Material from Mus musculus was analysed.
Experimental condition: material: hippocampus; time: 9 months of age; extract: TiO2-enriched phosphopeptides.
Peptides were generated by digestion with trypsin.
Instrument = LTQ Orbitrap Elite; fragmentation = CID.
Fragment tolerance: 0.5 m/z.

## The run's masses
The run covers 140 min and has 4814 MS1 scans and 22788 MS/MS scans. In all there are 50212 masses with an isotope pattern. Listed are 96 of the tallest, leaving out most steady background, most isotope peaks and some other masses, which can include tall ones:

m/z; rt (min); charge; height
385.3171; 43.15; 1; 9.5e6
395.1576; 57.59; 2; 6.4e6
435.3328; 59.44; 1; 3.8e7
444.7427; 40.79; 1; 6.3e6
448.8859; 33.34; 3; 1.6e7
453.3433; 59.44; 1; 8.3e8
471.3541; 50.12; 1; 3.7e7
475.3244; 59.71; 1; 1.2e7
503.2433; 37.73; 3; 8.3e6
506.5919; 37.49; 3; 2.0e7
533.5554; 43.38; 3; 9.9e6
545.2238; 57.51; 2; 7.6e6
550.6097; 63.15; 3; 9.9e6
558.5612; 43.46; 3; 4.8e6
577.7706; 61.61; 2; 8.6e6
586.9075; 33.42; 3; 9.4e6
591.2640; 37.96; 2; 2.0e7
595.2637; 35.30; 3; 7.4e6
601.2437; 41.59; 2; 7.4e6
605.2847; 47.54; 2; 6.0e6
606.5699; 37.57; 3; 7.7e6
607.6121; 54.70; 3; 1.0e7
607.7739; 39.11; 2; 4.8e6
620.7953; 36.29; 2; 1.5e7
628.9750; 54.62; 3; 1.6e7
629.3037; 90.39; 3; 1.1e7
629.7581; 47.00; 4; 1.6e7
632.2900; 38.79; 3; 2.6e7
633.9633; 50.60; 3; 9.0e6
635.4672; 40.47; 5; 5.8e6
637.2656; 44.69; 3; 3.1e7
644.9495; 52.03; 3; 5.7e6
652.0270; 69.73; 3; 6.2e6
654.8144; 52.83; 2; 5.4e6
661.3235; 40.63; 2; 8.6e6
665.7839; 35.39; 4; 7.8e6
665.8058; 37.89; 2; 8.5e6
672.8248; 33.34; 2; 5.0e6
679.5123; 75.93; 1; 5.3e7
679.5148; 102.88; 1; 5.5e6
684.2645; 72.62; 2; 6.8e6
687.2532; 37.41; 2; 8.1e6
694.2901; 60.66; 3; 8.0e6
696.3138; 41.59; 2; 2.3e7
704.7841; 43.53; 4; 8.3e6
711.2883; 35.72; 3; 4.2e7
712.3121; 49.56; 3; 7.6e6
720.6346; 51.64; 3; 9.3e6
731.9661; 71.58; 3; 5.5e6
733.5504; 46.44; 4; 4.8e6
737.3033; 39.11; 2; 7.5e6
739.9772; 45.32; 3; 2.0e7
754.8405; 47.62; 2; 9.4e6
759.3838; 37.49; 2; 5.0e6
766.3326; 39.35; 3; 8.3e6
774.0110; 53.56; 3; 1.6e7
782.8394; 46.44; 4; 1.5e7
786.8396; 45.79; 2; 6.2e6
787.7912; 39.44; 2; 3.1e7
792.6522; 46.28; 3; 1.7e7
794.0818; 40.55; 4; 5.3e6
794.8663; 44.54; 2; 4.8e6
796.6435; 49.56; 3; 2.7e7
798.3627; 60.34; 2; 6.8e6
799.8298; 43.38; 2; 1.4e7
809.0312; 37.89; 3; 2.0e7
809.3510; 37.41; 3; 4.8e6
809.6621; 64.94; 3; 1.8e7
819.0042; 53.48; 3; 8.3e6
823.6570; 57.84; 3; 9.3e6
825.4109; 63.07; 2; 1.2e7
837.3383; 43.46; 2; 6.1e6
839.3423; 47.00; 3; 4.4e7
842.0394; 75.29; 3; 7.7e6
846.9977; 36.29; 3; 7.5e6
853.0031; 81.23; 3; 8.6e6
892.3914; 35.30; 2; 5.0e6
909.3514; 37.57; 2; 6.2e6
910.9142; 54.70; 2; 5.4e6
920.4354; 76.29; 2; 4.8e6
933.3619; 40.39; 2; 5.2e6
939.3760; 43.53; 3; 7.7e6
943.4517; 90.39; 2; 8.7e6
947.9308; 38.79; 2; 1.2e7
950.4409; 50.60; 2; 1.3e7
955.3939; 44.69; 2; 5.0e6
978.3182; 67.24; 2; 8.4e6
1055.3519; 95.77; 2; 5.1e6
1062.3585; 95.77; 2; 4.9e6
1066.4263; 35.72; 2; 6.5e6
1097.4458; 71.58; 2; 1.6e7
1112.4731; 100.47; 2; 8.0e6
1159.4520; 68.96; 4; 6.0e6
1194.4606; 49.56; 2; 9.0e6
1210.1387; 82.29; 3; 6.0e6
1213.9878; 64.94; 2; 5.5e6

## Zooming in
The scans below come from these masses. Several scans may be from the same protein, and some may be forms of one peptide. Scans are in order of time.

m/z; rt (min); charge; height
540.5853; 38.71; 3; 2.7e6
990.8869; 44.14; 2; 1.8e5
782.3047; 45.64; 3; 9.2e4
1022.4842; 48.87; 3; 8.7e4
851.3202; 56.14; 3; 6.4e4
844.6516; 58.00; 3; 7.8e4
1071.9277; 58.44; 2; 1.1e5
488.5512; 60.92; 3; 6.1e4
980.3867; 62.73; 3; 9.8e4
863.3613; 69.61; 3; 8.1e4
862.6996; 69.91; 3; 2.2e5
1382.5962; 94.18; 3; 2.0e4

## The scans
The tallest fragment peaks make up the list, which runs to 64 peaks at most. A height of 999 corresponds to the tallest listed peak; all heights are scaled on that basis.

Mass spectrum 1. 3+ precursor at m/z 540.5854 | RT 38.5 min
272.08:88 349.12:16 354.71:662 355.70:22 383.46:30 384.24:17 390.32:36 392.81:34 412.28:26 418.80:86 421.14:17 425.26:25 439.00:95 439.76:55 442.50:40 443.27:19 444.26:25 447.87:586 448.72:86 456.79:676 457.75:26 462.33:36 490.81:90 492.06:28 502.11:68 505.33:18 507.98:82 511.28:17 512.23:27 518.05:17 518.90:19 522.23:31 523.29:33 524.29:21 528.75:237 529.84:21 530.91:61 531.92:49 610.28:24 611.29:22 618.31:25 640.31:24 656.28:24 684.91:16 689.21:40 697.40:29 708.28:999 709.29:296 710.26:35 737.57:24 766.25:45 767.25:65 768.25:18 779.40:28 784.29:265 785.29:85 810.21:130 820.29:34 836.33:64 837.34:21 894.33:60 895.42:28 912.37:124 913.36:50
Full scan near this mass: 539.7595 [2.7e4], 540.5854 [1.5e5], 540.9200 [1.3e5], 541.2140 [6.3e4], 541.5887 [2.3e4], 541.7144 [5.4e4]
Annotated peaks: 354.71 = y6^2 | 418.80 = y8^2 | 444.26 = y4 | 447.87 = b10-18^2 | 456.79 = b10^2 | 462.33 = y9^2 | 490.81 = y10^2 | 507.98 = precursor-98^3 | 610.28 = y6-98 | 640.31 = b6 | 708.28 = y6 | 709.29 = y6 13C | 779.40 = y7 | 784.29 = b8 | 785.29 = b8 13C | 836.33 = y8 | 837.34 = y8 13C | 912.37 = b10 | 913.36 = b10 13C
Proposed peptide: KPGNNEGSGAPS(ph)PLSK
Confidence in the match: 0.75
Competing matches: KPGNNEGSGAPSPLS(ph)K, probability 0.25
Too few site-determining ions to place the modification firmly.
Source protein: Clathrin coat assembly protein AP180 (Snap91, Q61548)

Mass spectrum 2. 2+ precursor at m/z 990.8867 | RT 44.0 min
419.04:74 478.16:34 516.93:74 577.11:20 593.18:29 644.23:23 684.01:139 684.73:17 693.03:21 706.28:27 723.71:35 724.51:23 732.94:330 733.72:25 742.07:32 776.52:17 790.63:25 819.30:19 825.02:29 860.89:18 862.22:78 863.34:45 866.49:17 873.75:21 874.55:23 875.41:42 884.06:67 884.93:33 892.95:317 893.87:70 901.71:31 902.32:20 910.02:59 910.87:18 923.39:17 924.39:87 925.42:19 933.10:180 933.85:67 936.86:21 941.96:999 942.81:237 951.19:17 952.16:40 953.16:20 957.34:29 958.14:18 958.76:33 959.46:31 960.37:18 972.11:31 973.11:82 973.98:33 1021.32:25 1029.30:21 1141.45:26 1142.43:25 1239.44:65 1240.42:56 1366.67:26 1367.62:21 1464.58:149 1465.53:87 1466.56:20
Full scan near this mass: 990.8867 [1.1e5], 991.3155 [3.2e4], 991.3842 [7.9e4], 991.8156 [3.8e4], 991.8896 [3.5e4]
Annotated peaks: 419.04 = b4-98 | 478.16 = y4 | 516.93 = b4 | 593.18 = y5 | 644.23 = b6-98 | 684.01 = y13-98^2 or y12^2 | 732.94 = y13^2 | 742.07 = b6 | 862.22 = y8 | 863.34 = y8 13C | 873.75 = y15^2 | 924.39 = a8 | 941.96 = precursor-98^2 | 952.16 = b8 | 953.16 = b8 13C | 1021.32 = b9-98 | 1029.30 = y9 | 1141.45 = y11-98 | 1239.44 = y11 | 1240.42 = y11 13C | 1366.67 = y13-98 | 1464.58 = y13 | 1465.53 = y13 13C
Proposed peptide: SM(ox)S(ph)DPKPLS(ph)PTADESSR
Confidence in the match: 0.70
Competing matches: S(ph)M(ox)SDPKPLS(ph)PTADESSR, probability 0.20; SM(ox)S(ph)DPKPLSPT(ph)ADESSR, probability 0.05
Too few site-determining ions to place the modification firmly.
Source protein: Protein piccolo (Pclo, Q9QYX7)

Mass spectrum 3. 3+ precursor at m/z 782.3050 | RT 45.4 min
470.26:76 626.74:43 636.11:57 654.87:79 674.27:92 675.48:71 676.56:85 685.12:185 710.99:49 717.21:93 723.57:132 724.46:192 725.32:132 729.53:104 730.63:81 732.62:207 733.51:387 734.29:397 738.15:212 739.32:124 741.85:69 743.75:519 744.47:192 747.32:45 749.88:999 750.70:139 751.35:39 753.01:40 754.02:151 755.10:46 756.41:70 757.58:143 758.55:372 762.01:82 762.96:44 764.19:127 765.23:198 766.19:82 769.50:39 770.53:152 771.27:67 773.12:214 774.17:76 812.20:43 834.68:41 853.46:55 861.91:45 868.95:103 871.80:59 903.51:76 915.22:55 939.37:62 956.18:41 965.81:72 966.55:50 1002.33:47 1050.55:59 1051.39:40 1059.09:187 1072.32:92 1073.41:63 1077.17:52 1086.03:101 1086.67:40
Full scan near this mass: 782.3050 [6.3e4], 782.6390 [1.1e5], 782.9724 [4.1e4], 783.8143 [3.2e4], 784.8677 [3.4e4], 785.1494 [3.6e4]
Annotated peaks: 654.87 = b12-98^2 | 743.75 = y13^2 | 747.32 = b13^2 | 749.88 = precursor-98^3 | 868.95 = b15^2 | 903.51 = b16-98^2 | 939.37 = y8 | 1086.03 = b19^2 or y19-18^2
Proposed peptide: RAS(ph)YDSVEDSSESENS(ph)PVAR
Confidence in the match: 0.35
Competing matches: RASYDS(ph)VEDSSESENS(ph)PVAR, probability 0.30; RASYDSVEDS(ph)SESENS(ph)PVAR, probability 0.15; RASYDSVEDSS(ph)ESENS(ph)PVAR, probability 0.15
Too few site-determining ions to place the modification firmly.
Source protein: Protein piccolo (Pclo, Q9QYX7)

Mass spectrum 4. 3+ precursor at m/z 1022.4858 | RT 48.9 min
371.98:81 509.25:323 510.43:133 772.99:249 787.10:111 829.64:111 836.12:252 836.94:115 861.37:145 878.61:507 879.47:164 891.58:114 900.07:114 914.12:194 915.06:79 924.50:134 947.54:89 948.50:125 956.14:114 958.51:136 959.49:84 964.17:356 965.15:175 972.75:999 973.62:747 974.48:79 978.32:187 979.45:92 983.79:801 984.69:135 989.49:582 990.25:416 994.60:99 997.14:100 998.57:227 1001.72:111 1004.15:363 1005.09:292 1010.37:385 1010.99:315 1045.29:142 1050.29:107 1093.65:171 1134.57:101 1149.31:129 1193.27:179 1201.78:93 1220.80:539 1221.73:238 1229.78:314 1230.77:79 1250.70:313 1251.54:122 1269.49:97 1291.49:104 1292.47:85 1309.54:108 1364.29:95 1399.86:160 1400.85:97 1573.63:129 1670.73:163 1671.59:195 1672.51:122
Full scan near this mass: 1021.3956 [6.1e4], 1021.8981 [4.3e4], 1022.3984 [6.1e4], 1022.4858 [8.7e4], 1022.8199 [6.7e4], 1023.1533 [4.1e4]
Annotated peaks: no assignments
Proposed peptide: no confident match

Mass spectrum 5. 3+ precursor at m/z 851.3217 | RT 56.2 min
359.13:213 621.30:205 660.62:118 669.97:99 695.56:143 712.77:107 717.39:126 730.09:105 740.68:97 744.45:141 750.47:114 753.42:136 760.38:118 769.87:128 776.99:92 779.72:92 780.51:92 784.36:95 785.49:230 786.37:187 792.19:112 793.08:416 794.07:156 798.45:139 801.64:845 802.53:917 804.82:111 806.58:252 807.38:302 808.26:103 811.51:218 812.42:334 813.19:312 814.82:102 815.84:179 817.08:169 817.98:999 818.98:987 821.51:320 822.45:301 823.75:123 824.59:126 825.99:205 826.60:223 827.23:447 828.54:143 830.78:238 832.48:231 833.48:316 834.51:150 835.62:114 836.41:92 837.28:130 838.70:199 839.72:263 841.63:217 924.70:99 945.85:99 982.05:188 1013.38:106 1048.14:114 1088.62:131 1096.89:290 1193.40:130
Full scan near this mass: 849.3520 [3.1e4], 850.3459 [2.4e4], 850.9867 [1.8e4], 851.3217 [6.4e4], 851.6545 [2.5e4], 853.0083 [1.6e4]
Annotated peaks: 359.13 = y3 | 621.30 = y5 | 712.77 = y11^2 | 769.87 = y12^2 | 807.38 = y6 | 817.98 = precursor-98^3 | 823.75 = b15-98^2 | 827.23 = y13^2 | 1013.38 = b9 | 1048.14 = b18-98^2 | 1096.89 = b18^2 or b19-98^2
Proposed peptide: SVDTS(ph)VQTDDEDQDEWDM(ox)PSR selected as M+1
Confidence in the match: 0.35
Competing matches: S(ph)VDTSVQTDDEDQDEWDM(ox)PSR selected as M+1, probability 0.30; SVDTSVQT(ph)DDEDQDEWDM(ox)PSR selected as M+1, probability 0.10; SVDT(ph)SVQTDDEDQDEWDM(ox)PSR selected as M+1, probability 0.10
Too few site-determining ions to place the modification firmly.
Source protein: Protein piccolo (Pclo, Q9QYX7)

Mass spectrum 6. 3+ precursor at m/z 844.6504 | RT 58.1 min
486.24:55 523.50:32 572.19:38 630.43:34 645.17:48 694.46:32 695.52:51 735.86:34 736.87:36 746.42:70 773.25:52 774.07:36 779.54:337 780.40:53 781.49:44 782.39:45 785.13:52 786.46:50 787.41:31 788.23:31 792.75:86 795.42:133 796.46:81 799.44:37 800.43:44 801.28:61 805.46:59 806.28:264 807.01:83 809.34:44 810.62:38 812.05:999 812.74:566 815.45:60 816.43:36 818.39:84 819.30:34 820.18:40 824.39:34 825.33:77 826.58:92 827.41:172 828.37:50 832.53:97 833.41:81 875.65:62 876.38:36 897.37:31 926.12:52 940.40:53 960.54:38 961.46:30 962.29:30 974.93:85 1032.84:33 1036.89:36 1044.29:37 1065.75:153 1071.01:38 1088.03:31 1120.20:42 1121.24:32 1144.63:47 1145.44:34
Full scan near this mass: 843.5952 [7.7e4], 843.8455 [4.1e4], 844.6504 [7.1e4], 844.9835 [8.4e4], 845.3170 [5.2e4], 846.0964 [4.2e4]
Annotated peaks: 486.24 = y4 | 782.39 = y6 | 792.75 = y18^3 | 799.44 = y7-98 | 801.28 = b6-98 | 812.05 = precursor-98^3 | 818.39 = b12^2 | 897.37 = y7 | 974.93 = b15-98^2 | 1044.29 = y8 | 1088.03 = b17-98^2 | 1144.63 = b18-98^2
Proposed peptide: RHS(ph)WHDEDDETFDES(ph)PELK
Confidence in the match: 0.95
Competing matches: none found
Source protein: Protein piccolo (Pclo, Q9QYX7)

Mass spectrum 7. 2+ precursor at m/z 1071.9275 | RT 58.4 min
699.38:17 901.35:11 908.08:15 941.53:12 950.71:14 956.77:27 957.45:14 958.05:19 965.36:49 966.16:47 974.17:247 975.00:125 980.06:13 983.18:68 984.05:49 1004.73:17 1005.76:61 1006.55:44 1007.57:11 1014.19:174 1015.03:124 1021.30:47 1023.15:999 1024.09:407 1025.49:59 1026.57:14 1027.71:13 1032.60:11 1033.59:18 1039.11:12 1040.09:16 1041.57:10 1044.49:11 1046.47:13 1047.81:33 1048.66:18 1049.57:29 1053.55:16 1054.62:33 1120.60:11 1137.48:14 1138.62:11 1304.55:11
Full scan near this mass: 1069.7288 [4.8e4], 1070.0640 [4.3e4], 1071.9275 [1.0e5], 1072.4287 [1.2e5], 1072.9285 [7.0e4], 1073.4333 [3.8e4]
Annotated peaks: 1014.19 = y16^2 | 1021.30 = b9-98 | 1023.15 = precursor-98^2
Proposed peptide: DQFGS(ph)SHS(ph)LPEVQQHMR
Confidence in the match: 0.40
Competing matches: DQFGSS(ph)HS(ph)LPEVQQHMR, probability 0.35; DQFGS(ph)S(ph)HSLPEVQQHMR, probability 0.15
Too few site-determining ions to place the modification firmly.
Source protein: Protein piccolo (Pclo, Q9QYX7)

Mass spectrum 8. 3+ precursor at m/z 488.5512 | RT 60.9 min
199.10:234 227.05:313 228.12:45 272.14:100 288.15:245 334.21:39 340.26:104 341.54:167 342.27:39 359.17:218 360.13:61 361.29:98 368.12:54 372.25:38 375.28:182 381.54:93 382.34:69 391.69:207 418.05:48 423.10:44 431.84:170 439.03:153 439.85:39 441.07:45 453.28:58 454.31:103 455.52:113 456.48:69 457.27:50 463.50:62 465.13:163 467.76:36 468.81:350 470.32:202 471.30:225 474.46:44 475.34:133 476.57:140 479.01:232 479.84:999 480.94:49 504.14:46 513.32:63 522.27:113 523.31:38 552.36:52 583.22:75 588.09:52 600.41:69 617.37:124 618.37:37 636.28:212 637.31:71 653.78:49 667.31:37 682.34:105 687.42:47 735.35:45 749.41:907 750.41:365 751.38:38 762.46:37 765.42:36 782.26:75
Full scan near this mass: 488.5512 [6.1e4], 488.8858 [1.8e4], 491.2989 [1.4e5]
Annotated peaks: 227.05 = b2-17 | 272.14 = y2 | 391.69 = y6^2 | 439.03 = y3 | 439.85 = y3 13C | 454.31 = y4-98 | 470.32 = b4 | 552.36 = y4 | 583.22 = b5 | 636.28 = b11-18^2 | 667.31 = y5 | 682.34 = b6 | 782.26 = y6
Proposed peptide: ENPELVDDLS(ph)PR
Confidence in the match: 0.99
Competing matches: none found
Source protein: Protein piccolo (Pclo, Q9QYX7)

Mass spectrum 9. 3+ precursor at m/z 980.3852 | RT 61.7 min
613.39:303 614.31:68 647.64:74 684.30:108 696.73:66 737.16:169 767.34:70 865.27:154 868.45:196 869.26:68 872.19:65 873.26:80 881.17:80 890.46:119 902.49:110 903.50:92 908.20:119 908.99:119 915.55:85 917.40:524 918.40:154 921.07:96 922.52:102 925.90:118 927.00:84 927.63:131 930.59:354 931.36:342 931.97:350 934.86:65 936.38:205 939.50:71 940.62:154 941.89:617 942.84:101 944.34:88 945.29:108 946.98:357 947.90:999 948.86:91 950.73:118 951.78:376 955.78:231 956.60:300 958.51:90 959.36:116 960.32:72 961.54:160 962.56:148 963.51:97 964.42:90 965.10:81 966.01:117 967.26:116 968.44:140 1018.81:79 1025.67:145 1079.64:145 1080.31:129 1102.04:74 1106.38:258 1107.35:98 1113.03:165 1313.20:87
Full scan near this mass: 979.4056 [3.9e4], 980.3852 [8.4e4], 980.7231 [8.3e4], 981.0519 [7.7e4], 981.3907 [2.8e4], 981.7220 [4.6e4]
Annotated peaks: 613.39 = y11^2 | 647.64 = y12-98^2 | 696.73 = y12^2 | 737.16 = y7 | 868.45 = y8 or y16-98^2 | 872.19 = b9-18 | 873.26 = b9-17 | 890.46 = b9 | 917.40 = y16^2 | 947.90 = precursor-98^3 | 1025.67 = y18^2 | 1102.04 = b20^2 | 1106.38 = b11 | 1107.35 = b11 13C | 1313.20 = y23^2
Proposed peptide: GGSLGC(cam)QTETDPDTQS(ph)PPYMGATS(ph)PPK
Confidence in the match: 0.80
Competing matches: GGSLGC(cam)QTETDPDTQS(ph)PPYMGAT(ph)SPPK, probability 0.10
Too few site-determining ions to place the modification firmly.
Source protein: Protein piccolo (Pclo, Q9QYX7)

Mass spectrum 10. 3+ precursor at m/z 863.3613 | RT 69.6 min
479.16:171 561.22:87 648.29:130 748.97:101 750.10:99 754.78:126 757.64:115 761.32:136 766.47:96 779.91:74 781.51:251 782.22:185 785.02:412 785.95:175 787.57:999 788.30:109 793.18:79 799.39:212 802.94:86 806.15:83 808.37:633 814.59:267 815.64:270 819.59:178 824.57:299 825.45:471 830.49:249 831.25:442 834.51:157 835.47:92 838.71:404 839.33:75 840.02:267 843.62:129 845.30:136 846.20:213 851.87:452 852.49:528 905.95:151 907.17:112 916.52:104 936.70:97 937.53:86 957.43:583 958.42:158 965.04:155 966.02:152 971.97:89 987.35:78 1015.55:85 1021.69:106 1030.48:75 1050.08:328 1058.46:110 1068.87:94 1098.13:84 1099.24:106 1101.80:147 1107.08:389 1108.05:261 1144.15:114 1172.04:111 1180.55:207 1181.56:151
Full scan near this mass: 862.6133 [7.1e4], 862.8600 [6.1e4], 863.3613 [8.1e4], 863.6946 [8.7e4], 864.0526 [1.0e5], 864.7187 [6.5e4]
Annotated peaks: 648.29 = y5-18 | 787.57 = y20^3 | 799.39 = y13^2 | 825.45 = y21^3 | 965.04 = y16^2 | 1021.69 = y17^2 | 1050.08 = y18^2 | 1107.08 = y19^2 | 1180.55 = y20^2
Proposed peptide: DLFNGLDSEEENDGEEEVRPS(ph)K
Confidence in the match: 0.70
Competing matches: DLFNGLDS(ph)EEENDGEEEVRPSK, probability 0.15
Too few site-determining ions to place the modification firmly.
Source protein: LysM and putative peptidoglycan-binding domain-containing protein 1 (Lysmd1, Q9D0E3)

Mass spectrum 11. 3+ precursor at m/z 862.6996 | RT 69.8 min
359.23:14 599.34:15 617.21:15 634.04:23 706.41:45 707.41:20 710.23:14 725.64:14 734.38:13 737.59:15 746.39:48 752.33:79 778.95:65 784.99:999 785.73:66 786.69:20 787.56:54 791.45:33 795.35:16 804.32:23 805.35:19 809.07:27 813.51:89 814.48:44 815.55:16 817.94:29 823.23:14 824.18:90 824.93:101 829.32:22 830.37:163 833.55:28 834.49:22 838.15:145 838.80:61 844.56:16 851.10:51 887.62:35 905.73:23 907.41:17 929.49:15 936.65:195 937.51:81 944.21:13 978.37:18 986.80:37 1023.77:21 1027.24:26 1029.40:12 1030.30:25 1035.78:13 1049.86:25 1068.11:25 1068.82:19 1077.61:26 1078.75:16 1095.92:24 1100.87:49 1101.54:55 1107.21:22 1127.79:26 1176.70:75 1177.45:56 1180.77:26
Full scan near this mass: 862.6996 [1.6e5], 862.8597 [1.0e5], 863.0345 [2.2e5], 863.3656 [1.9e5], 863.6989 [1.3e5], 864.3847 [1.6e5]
Annotated peaks: 634.04 = y11^2 | 706.41 = y6 | 707.41 = y6 13C | 784.99 = y20^3 | 804.32 = y14^2 | 830.37 = precursor-98^3 | 838.80 = y15-98^2 | 887.62 = y16-98^2 | 936.65 = y16^2 | 1077.61 = y18^2 | 1176.70 = y20^2
Proposed peptide: YAPTT(ph)TPS(ph)PEDGFEVQPLHPDK
Confidence in the match: 0.35
Competing matches: YAPT(ph)TTPS(ph)PEDGFEVQPLHPDK, probability 0.30; YAPTTT(ph)PS(ph)PEDGFEVQPLHPDK, probability 0.30
Too few site-determining ions to place the modification firmly.
Source protein: Sodium- and chloride-dependent glycine transporter 1 (Slc6a9, P28571)

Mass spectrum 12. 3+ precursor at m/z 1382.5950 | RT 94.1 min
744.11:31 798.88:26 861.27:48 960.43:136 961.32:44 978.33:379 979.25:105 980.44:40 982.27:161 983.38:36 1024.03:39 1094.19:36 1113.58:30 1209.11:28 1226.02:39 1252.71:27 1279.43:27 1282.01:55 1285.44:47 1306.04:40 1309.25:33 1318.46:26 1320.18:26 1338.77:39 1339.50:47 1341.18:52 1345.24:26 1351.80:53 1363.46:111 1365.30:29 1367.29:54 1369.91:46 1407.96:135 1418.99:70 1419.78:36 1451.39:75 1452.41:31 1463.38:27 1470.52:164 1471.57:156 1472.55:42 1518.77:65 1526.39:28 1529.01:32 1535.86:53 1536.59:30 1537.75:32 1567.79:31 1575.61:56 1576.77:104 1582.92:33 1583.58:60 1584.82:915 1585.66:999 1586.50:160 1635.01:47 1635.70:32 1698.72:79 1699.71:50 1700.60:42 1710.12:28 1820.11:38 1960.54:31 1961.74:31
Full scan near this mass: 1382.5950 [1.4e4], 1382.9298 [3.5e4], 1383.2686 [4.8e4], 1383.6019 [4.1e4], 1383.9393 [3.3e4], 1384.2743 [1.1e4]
Annotated peaks: 861.27 = b8-18 | 960.43 = b9-18 | 961.32 = b9-18 13C | 978.33 = b9 | 979.25 = b9 13C | 982.27 = y8 | 983.38 = y8 13C | 1094.19 = y19-98^2 | 1282.01 = b23^2 | 1341.18 = y23^2 | 1470.52 = y12 | 1471.57 = y12 13C | 1536.59 = b14 | 1537.75 = b14 13C | 1583.58 = y13 | 1584.82 = y27^2 | 1585.66 = y28-98^2
Proposed peptide: SESGEEM(ox)LVPFQDAPVEVEENTELPDYLPEDES(ph)PTK
Confidence in the match: 0.80
Competing matches: SESGEEM(ox)LVPFQDAPVEVEENTELPDYLPEDESPT(ph)K, probability 0.05
Too few site-determining ions to place the modification firmly.
Source protein: Armadillo repeat-containing protein 1 (Armc1, Q9D7A8)

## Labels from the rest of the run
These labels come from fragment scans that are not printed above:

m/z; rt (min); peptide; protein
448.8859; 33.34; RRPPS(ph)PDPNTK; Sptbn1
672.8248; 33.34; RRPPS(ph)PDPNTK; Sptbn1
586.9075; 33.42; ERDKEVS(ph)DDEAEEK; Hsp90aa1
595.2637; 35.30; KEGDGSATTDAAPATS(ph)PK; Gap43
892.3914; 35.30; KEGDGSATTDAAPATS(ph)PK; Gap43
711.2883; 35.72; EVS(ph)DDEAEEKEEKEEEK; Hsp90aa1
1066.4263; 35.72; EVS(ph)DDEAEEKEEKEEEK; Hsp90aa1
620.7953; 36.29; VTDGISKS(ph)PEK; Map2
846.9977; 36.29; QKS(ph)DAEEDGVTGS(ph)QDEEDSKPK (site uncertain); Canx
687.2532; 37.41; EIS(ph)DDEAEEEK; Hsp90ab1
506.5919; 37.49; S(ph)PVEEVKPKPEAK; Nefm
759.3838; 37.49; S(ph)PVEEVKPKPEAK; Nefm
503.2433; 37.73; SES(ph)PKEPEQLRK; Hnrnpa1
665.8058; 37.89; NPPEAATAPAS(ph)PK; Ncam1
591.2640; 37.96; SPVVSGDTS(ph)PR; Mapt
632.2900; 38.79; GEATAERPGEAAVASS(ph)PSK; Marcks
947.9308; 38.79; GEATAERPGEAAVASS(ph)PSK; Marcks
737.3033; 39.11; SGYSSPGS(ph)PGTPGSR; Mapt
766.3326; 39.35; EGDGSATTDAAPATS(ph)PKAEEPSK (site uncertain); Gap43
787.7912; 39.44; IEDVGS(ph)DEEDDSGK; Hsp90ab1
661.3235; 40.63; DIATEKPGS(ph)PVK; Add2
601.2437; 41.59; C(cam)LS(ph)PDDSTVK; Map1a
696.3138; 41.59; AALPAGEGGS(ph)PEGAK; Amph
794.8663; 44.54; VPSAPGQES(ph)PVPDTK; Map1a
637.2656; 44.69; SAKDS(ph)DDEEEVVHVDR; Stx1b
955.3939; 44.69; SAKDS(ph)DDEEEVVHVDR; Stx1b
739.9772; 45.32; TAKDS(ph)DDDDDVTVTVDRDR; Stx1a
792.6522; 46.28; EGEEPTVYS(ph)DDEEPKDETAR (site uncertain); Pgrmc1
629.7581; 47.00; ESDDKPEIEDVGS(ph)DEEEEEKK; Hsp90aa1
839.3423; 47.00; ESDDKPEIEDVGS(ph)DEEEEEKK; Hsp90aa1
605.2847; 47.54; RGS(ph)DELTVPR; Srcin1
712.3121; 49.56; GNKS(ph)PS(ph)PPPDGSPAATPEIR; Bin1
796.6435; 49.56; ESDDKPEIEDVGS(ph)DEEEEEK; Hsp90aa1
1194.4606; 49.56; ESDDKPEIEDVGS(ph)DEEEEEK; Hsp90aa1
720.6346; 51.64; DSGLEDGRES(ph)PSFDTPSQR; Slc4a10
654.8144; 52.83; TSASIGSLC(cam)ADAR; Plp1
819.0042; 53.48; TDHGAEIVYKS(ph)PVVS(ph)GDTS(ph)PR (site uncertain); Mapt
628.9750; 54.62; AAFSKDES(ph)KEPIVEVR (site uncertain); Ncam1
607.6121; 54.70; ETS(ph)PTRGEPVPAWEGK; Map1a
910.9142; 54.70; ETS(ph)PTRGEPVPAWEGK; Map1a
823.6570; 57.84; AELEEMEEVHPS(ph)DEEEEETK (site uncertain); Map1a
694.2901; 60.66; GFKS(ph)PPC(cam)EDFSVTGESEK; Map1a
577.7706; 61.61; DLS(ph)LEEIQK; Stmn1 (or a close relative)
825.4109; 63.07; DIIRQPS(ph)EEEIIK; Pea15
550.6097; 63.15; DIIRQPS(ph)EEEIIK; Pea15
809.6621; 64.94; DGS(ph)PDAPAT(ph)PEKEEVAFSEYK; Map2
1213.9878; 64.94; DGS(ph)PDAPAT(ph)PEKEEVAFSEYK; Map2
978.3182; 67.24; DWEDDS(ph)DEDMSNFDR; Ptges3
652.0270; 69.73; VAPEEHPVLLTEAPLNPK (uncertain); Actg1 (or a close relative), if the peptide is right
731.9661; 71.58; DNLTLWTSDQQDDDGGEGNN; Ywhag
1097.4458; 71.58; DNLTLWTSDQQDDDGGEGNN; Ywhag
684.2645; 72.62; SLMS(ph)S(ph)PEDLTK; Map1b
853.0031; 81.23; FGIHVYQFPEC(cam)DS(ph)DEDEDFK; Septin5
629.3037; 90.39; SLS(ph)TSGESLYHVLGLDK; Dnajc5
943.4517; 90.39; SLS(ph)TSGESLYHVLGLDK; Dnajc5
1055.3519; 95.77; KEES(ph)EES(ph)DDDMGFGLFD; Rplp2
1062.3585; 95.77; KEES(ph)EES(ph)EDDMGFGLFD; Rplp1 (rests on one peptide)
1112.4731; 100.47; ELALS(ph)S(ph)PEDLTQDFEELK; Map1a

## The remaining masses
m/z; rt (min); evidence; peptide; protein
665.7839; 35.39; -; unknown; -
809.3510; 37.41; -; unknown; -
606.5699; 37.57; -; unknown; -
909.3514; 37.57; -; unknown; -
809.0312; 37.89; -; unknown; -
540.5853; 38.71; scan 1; KPGNNEGSGAPS(ph)PLSK (site uncertain); Snap91
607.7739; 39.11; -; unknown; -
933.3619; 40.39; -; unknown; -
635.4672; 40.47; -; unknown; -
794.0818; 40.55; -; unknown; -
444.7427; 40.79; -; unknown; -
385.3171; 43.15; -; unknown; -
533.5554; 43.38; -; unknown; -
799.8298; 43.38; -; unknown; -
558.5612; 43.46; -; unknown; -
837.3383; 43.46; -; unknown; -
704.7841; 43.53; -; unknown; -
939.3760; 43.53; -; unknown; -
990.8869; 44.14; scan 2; SM(ox)S(ph)DPKPLS(ph)PTADESSR (site uncertain); Pclo
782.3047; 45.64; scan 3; RAS(ph)YDSVEDSSESENS(ph)PVAR (site uncertain); Pclo
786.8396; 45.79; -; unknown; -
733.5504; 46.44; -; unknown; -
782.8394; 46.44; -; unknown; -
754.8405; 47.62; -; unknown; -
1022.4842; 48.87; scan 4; unknown; -
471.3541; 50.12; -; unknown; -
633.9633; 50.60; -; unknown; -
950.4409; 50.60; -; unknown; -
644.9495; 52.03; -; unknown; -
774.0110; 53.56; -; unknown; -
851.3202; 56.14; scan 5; SVDTS(ph)VQTDDEDQDEWDM(ox)PSR selected as M+1 (site uncertain); Pclo
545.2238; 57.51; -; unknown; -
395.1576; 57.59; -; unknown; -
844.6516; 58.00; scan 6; RHS(ph)WHDEDDETFDES(ph)PELK; Pclo
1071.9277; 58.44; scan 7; DQFGS(ph)SHS(ph)LPEVQQHMR (site uncertain); Pclo
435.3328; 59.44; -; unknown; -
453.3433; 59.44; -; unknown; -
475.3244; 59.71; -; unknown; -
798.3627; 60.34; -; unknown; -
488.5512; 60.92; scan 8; ENPELVDDLS(ph)PR; Pclo
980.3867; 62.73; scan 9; GGSLGC(cam)QTETDPDTQS(ph)PPYMGATS(ph)PPK (site uncertain); Pclo
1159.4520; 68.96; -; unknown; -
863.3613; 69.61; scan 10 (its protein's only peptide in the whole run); DLFNGLDSEEENDGEEEVRPS(ph)K (site uncertain); Lysmd1 (rests on one peptide)
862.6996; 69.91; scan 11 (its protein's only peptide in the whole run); YAPTT(ph)TPS(ph)PEDGFEVQPLHPDK (site uncertain); Slc6a9 (rests on one peptide)
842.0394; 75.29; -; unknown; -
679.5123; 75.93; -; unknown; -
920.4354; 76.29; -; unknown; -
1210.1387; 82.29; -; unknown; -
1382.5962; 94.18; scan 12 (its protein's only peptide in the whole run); SESGEEM(ox)LVPFQDAPVEVEENTELPDYLPEDES(ph)PTK (site uncertain); Armc1 (rests on one peptide)
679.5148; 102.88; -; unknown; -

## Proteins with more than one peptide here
- Scans 2, 3, 5, 6, 7, 8 and 9: 7 peptides of Protein piccolo (Pclo, Q9QYX7). These scans cover residues 1430-1461, 1561-1579, 3396-3416, 3491-3517, 3608-3624 and 4318-4334 of its 5068 residues.